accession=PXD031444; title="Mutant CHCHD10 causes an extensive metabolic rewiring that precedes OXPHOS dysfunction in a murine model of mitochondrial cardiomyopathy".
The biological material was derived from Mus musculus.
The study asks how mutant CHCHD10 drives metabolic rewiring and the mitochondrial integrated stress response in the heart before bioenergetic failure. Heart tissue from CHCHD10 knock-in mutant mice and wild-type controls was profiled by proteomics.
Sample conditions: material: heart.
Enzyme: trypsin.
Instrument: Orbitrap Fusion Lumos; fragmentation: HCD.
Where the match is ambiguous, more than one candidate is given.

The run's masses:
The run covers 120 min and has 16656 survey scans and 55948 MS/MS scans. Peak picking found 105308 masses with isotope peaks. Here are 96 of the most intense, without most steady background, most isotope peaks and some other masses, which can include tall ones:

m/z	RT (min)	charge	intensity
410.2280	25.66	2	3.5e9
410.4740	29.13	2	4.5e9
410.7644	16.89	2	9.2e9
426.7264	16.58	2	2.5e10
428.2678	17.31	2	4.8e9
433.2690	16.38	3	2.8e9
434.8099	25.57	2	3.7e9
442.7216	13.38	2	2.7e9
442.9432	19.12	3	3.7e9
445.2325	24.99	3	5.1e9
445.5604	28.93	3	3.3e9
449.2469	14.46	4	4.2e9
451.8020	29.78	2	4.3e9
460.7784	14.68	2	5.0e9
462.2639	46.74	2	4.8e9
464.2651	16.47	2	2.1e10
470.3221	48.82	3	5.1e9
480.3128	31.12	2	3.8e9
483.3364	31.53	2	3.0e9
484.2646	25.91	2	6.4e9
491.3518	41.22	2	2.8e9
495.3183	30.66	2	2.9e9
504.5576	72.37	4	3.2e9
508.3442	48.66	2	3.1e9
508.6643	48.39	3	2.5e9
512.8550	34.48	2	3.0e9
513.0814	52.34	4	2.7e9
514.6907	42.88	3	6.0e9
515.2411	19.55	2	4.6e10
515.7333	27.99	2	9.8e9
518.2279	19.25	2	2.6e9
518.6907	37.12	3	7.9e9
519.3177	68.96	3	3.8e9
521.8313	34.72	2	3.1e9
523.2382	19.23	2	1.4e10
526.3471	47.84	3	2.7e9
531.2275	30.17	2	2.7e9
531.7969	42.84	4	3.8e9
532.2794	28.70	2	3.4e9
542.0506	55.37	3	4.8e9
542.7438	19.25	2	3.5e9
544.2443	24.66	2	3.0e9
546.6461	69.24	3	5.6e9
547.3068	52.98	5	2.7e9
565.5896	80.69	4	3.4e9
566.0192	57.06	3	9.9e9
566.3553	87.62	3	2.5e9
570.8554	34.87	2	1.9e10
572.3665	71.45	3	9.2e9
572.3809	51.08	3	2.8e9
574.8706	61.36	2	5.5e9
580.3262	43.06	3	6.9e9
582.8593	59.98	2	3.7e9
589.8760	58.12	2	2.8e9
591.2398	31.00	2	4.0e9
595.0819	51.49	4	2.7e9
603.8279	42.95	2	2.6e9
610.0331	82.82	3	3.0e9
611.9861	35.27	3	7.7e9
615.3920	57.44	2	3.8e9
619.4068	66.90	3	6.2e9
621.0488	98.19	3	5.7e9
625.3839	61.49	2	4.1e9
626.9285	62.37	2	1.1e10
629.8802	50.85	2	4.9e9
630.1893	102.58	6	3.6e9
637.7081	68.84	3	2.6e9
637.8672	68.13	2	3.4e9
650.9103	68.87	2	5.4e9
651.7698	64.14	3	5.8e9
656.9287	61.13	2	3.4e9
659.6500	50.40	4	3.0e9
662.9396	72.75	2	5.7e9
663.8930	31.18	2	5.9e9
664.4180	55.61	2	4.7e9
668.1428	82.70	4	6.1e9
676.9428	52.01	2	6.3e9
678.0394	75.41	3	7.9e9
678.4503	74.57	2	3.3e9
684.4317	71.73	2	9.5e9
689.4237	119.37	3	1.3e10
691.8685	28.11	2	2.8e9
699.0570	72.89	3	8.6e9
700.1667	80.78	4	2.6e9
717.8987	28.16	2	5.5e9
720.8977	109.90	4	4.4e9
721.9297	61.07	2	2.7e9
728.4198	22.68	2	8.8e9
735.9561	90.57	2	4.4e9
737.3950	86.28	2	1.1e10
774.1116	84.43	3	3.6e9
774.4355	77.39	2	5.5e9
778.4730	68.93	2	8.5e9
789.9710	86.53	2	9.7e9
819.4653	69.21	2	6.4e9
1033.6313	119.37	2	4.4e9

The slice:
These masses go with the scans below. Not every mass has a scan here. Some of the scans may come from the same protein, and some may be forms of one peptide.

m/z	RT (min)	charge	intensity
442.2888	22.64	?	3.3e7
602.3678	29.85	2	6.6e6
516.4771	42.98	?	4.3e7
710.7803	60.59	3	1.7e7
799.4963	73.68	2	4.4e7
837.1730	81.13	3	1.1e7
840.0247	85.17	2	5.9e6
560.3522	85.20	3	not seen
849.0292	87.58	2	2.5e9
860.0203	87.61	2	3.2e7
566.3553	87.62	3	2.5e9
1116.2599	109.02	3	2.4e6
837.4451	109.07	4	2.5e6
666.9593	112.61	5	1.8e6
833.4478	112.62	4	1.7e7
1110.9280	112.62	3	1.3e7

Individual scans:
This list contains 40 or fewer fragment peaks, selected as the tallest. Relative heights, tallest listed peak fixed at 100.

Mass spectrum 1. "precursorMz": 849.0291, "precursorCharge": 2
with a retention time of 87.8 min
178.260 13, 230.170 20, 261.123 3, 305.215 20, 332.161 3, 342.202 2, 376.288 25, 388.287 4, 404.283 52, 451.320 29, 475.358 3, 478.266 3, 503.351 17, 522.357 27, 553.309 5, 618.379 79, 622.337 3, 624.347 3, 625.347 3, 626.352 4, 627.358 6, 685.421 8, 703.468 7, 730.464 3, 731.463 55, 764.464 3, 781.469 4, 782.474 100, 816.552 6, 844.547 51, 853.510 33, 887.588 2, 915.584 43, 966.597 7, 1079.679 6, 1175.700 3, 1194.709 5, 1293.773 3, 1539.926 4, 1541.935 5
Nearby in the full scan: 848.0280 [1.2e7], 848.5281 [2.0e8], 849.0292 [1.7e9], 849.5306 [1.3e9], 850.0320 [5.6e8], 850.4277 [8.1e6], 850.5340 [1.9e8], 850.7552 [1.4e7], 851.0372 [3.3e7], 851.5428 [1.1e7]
Identified fragments: y1 = 451.32, y2 = 522.36, y3 = 685.42, y4 = 782.47, y5 = 853.51, y6 = 966.60, y7 = 1079.68, y8 = 1194.71, y9 = 1293.77, b1 = 404.28, b2 = 503.35, b3 = 618.38, b4 = 731.46, b5 = 844.55, b6 = 915.58, b8 = 1175.70, y4-H2O = 764.46, a1 = 376.29, a2 = 475.36, a4 = 703.47, a5 = 816.55, a6 = 887.59, internal-PY = 261.12, internal-APY = 332.16, internal-DLL = 342.20, intact tag = 305.22
Assignment: (+304.21)-VVDLLAPYAK(+304.21)
Match confidence: 0.99

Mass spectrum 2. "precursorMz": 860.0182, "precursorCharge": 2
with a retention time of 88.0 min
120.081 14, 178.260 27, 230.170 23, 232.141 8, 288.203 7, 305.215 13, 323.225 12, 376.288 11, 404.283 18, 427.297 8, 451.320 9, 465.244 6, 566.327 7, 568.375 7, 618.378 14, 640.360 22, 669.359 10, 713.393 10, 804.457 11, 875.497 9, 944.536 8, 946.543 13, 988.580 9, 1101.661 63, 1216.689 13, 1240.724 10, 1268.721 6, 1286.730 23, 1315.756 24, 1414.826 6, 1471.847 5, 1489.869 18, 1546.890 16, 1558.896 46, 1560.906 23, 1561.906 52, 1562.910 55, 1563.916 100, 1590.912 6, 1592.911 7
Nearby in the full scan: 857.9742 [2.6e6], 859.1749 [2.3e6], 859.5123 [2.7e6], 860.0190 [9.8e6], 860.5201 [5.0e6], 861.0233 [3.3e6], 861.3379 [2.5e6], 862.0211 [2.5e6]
Identified fragments: -
Assignment: no reliable match

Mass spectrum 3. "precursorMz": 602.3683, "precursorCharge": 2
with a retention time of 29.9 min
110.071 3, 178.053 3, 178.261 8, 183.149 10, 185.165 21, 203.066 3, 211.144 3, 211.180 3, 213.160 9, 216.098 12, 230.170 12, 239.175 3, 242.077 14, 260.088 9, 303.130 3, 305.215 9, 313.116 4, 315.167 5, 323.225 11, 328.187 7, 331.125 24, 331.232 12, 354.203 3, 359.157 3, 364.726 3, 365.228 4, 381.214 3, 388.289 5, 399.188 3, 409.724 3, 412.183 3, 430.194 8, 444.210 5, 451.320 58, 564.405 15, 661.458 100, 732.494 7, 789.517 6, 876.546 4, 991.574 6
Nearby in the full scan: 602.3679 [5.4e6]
Identified fragments: y1 = 451.32, y2 = 564.41, y3 = 661.46, y4 = 732.49, y5 = 789.52, y6 = 876.55, y7 = 991.57, b2 = 213.16, b3 = 328.19, a2 = 185.17, internal-PI-CO = 183.15, internal-DS = 203.07, internal-PI = 211.14, internal-SGA = 216.10, internal-DSG-H2O = 242.08, internal-DSG = 260.09, internal-DSGA = 331.13, intact tag = 305.22
Assignment: VLDSGAPIK(+304.21)
Match confidence: 0.99

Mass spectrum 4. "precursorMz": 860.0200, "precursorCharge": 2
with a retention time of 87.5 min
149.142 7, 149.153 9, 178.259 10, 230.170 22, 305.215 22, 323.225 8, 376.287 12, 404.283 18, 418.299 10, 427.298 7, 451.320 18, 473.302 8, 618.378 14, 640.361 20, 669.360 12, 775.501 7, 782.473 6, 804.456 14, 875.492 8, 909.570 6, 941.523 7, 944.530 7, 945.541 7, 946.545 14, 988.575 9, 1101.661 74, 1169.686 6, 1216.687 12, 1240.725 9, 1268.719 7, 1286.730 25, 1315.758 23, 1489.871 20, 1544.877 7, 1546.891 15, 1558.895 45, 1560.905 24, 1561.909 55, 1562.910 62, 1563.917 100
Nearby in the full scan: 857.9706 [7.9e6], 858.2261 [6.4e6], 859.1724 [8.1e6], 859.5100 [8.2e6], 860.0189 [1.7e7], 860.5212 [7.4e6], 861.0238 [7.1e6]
Identified fragments: -
Assignment: no confident match

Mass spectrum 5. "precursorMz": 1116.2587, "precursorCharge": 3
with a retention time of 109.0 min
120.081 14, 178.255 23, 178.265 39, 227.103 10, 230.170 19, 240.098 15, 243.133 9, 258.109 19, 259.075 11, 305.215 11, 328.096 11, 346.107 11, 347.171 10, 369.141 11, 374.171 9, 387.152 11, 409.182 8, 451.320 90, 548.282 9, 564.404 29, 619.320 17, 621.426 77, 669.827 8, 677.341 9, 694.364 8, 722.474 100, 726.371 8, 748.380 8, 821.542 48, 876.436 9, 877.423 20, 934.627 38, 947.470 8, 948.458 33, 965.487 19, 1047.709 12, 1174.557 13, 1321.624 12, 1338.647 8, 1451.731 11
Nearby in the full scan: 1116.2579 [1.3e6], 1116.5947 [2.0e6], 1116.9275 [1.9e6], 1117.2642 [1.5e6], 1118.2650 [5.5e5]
Identified fragments: y1 = 451.32, y2 = 564.40, y3 = 621.43, y4 = 722.47, y5 = 821.54, y6 = 934.63, y7 = 1047.71, b3 = 347.17, b6 = 694.36, b9 = 965.49, b12 = 1338.65, b12++ = 669.83, b13 = 1451.73, b13++ = 726.37, b6-NH3 = 677.34, b7-NH3 = 748.38, b8-H2O = 876.44, b8-NH3 = 877.42, b9-H2O = 947.47, b9-NH3 = 948.46, b11-NH3 = 1174.56, b12-NH3 = 1321.62, internal-PE = 227.10, internal-EQ-H2O = 240.10, internal-IE = 243.13, internal-EQ = 258.11, internal-EQE-H2O = 369.14, internal-PEF = 374.17, internal-EQE = 387.15, internal-HAEA = 409.18, internal-PIHAE = 548.28, internal-PIHAEA = 619.32, imm(F) = 120.08, intact tag = 305.22
Assignment: QFAPIHAEAPEFIEM(+15.99)SVEQEILVTGIK(+304.21)
Match confidence: 0.90

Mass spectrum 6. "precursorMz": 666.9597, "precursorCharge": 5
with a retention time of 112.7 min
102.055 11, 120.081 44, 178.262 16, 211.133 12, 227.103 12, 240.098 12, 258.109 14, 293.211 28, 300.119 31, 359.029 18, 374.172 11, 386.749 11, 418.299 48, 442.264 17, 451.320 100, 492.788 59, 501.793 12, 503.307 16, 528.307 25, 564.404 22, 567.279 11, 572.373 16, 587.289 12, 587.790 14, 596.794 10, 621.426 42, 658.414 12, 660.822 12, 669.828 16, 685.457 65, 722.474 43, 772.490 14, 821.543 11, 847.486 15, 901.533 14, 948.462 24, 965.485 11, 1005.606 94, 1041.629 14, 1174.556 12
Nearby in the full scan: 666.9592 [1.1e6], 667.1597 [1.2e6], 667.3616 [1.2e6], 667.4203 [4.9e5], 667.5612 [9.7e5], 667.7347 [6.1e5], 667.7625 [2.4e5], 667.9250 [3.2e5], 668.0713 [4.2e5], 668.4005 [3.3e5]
Compared with scan 5, this peptide measures about 15.99 Da lighter. Shared peaks include scan 5's b9, b12++, y1, y2, y3, y4 and y5.
Identified fragments: y1 = 451.32, y2 = 564.40, y3 = 621.43, y4 = 722.47, y5 = 821.54, b9 = 965.49, b12++ = 669.83, b9-NH3 = 948.46, b11-NH3 = 1174.56, b11-H2O++ = 587.29, b12-H2O++ = 660.82, internal-PEF = 374.17, imm(E) = 102.06, imm(F) = 120.08, b11-H2O++ iso1 = 587.79
Assignment: QFAPIHAEAPEFIEMSVEQEILVTGIK(+304.21)
Match confidence: 0.90

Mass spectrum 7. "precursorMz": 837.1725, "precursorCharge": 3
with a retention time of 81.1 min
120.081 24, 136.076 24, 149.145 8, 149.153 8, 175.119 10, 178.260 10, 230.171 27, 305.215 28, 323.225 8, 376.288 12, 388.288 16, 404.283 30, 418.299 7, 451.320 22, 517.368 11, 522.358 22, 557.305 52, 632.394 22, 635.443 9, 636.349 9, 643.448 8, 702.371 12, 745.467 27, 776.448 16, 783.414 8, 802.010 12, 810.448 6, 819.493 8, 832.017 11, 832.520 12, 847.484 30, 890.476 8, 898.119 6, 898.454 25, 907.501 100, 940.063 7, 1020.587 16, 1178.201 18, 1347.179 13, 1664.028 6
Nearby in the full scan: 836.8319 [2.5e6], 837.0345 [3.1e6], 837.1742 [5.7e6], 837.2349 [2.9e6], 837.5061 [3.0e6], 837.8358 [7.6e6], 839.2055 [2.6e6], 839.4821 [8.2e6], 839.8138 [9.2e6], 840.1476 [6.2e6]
Identified fragments: y1 = 175.12, y5 = 557.31, y8 = 810.45, y9 = 907.50, y10 = 1020.59, y13++ = 832.02, b1 = 404.28, b2 = 517.37, b3 = 632.39, b5 = 776.45, b6 = 847.48, b9++ = 745.47, b10++ = 802.01, y6-H2O = 636.35, y9-NH3 = 890.48, a1 = 376.29, a6 = 819.49, internal-PIK(+304.21) = 643.45, intact tag = 305.22, y13++ iso1 = 832.52
Assignment: (+304.21)-VLDSGAPIK(+304.21)IPVGPE(-18.01)TLGR
Match confidence: 0.45
Alternative assignments: (+304.21)-VLDSGAPIK(+304.21)IPVGPET(-18.01)LGR - 0.40; something else - 0.15

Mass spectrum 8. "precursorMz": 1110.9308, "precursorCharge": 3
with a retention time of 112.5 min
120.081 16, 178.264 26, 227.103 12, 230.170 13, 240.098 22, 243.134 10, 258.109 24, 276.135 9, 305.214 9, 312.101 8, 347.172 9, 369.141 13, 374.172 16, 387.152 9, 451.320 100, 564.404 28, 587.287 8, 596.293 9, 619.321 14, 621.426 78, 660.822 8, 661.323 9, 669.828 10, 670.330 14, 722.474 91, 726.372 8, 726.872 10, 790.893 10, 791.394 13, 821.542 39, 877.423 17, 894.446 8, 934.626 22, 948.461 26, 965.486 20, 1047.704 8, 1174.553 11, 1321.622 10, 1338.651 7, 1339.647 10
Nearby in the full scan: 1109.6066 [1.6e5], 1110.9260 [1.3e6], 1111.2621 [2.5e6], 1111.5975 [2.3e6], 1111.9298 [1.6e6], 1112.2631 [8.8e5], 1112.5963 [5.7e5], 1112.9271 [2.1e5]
Same neutral mass as scan 6, at another charge and at about the same time. Recurring here: that scan's b9, b12++, y1, y2, y3, y4 and y5.
Identified fragments: y1 = 451.32, y2 = 564.40, y3 = 621.43, y4 = 722.47, y5 = 821.54, y6 = 934.63, y7 = 1047.70, b2 = 276.14, b3 = 347.17, b8 = 894.45, b9 = 965.49, b11++ = 596.29, b12 = 1338.65, b12++ = 669.83, b13++ = 726.37, b14++ = 790.89, b8-NH3 = 877.42, b9-NH3 = 948.46, b11-NH3 = 1174.55, b11-H2O++ = 587.29, b12-NH3 = 1321.62, b12-H2O++ = 660.82, internal-PE = 227.10, internal-EQ-H2O = 240.10, internal-IE = 243.13, internal-EQ = 258.11, internal-EQE-H2O = 369.14, internal-PEF = 374.17, internal-EQE = 387.15, internal-PIHAEA = 619.32, imm(F) = 120.08, intact tag = 305.21, b12-H2O++ iso1 = 661.32, b12++ iso1 = 670.33, b13++ iso1 = 726.87, b14++ iso1 = 791.39, b12 iso1 = 1339.65
Assignment: QFAPIHAEAPEFIEMSVEQEILVTGIK(+304.21)
Match confidence: 0.99

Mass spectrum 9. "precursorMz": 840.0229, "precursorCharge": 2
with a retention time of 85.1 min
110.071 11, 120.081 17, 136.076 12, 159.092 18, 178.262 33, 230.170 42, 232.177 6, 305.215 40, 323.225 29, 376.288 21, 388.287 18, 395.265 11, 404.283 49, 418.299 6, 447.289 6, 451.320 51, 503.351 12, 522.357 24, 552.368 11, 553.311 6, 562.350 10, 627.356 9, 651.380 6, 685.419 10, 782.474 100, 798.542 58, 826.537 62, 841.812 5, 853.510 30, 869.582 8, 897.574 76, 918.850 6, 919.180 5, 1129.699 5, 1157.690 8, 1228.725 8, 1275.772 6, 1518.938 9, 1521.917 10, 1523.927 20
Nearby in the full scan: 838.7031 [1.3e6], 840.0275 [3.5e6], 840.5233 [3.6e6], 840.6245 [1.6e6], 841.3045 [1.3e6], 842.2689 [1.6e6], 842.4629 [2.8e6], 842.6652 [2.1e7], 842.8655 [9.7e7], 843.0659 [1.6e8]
Compared with scan 1, the neutral mass is about 18.01 Da lighter. Shared peaks include scan 1's b1, b2, y1, y2, y3, y4 and y5. Moved by the same mass: scan 1's b5 to 826.54, b6 to 897.57, b8 to 1157.69, y9 to 1275.77.
Identified fragments: y1 = 451.32, y2 = 522.36, y3 = 685.42, y4 = 782.47, y5 = 853.51, y9 = 1275.77, b1 = 404.28, b2 = 503.35, b5 = 826.54, b6 = 897.57, b8 = 1157.69, b9 = 1228.73, a1 = 376.29, a5 = 798.54, a6 = 869.58, a8 = 1129.70, internal-LLAP = 395.27, imm(Y) = 136.08, intact tag = 305.22
Assignment: (+304.21)-VVD(-18.01)LLAPYAK(+304.21)
Match confidence: 0.85
Alternative assignments: something else - 0.15

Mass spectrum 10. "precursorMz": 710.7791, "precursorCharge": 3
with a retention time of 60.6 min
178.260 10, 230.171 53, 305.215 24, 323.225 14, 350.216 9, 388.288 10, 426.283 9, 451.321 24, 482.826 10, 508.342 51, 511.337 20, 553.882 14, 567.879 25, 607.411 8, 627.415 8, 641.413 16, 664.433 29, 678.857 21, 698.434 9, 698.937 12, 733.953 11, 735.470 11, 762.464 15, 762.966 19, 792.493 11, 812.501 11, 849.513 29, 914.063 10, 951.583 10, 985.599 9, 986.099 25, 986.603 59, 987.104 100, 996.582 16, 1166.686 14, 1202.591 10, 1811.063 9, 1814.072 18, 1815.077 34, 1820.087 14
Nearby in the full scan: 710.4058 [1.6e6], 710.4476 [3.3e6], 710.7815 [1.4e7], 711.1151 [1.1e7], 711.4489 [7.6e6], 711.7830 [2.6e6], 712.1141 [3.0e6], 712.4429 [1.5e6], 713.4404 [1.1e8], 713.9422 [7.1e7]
Identified fragments: y1 = 451.32, y2 = 508.34, y3 = 607.41, y4 = 664.43, y5 = 735.47, y6 = 792.49, y7 = 849.51, y8 = 996.58, y10 = 1166.69, b3++ = 426.28, b4++ = 482.83, b5++ = 511.34, b6++ = 567.88, b7++ = 641.41, b9++ = 698.43, b10++ = 733.95, b11++ = 762.46, intact tag = 305.22, b9++ iso1 = 698.94, b11++ iso1 = 762.97
Assignment: (+304.21)-GGK(+304.21)IGLFGGAGVGK(+304.21)
Match confidence: 0.99

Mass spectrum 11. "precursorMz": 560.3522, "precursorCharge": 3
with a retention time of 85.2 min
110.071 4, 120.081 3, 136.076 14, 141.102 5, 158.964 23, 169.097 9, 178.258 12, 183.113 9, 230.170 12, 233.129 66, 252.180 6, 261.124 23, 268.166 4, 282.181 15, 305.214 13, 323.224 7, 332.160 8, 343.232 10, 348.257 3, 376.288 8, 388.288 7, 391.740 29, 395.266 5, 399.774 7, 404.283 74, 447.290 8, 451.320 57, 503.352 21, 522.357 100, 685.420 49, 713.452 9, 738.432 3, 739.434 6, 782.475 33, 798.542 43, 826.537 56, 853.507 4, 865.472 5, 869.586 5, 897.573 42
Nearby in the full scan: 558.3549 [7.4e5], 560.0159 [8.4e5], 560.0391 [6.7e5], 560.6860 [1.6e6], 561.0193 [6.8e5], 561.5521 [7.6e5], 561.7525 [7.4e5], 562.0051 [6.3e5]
The same neutral mass as scan 9, in a different charge state and at about the same time. Recurring here: that scan's b2, b5, b6, y1, y2, y3, y4 and y5.
Identified fragments: y1 = 451.32, y2 = 522.36, y3 = 685.42, y4 = 782.48, y4++ = 391.74, y5 = 853.51, b1 = 404.28, b2 = 503.35, b4 = 713.45, b5 = 826.54, b6 = 897.57, a1 = 376.29, a5 = 798.54, internal-AP-CO = 141.10, internal-AP = 169.10, internal-PY-CO = 233.13, internal-PY = 261.12, internal-LAP = 282.18, internal-APY = 332.16, internal-LLAP = 395.27, imm(Y) = 136.08, intact tag = 305.21
Assignment: (+304.21)-VVD(-18.01)LLAPYAK(+304.21)
Match confidence: 0.90

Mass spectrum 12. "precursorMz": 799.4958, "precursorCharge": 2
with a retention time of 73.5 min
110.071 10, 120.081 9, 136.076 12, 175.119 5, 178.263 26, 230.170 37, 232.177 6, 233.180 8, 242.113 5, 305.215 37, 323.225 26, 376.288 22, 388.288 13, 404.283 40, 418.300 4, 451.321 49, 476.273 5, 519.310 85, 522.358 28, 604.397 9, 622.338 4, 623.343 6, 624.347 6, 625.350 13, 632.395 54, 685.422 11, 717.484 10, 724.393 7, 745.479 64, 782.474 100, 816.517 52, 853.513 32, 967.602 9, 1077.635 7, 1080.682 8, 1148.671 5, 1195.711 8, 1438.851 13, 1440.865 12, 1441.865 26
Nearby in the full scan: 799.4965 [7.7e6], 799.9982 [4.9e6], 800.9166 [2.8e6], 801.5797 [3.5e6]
Against scan 1, this peptide measures about 99.07 Da lighter. Recurring here: scan 1's b1, y1, y2, y3, y4 and y5. Shifted by that mass: that scan's b3 to 519.31 (b2 here), b4 to 632.40 (b3 here), b5 to 745.48 (b4 here), b6 to 816.52 (b5 here).
Identified fragments: y1 = 451.32, y2 = 522.36, y3 = 685.42, y4 = 782.47, y5 = 853.51, b1 = 404.28, b2 = 519.31, b3 = 632.40, b4 = 745.48, b5 = 816.52, a1 = 376.29, a3 = 604.40, a4 = 717.48, imm(Y) = 136.08, intact tag = 305.22
Assignment: (+304.21)-VDLLAPYAK(+304.21)
Match confidence: 0.99

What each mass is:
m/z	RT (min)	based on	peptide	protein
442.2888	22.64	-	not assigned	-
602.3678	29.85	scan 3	VLDSGAPIK(+304.21)	Atp5f1b
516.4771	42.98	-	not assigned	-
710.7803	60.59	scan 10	(+304.21)-GGK(+304.21)IGLFGGAGVGK(+304.21)	Atp5f1b
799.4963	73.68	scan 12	(+304.21)-VDLLAPYAK(+304.21)	Atp5f1b
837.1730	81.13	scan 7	(+304.21)-VLDSGAPIK(+304.21)IPVGPE(-18.01)TLGR (site uncertain)	Atp5f1b
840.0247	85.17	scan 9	(+304.21)-VVD(-18.01)LLAPYAK(+304.21)	Atp5f1b
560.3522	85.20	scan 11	(+304.21)-VVD(-18.01)LLAPYAK(+304.21)	Atp5f1b
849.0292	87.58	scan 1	(+304.21)-VVDLLAPYAK(+304.21)	Atp5f1b
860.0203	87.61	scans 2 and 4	not assigned	-
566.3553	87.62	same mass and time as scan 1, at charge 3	(+304.21)-VVDLLAPYAK(+304.21)	Atp5f1b
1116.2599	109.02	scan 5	QFAPIHAEAPEFIEM(+15.99)SVEQEILVTGIK(+304.21)	Atp5f1b
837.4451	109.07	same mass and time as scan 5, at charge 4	QFAPIHAEAPEFIEM(+15.99)SVEQEILVTGIK(+304.21)	Atp5f1b
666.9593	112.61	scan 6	QFAPIHAEAPEFIEMSVEQEILVTGIK(+304.21)	Atp5f1b
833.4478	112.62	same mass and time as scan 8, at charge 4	QFAPIHAEAPEFIEMSVEQEILVTGIK(+304.21)	Atp5f1b
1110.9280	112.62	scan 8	QFAPIHAEAPEFIEMSVEQEILVTGIK(+304.21)	Atp5f1b

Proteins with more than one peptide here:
- Scans 1, 3, 5, 6, 7, 8, 9, 10, 11 and 12: 6 peptides of ATP synthase F(1) complex catalytic subunit beta, mitochondrial (Atp5f1b, P56480). These scans cover residues 125-143 and 162-212 of its 529 residues.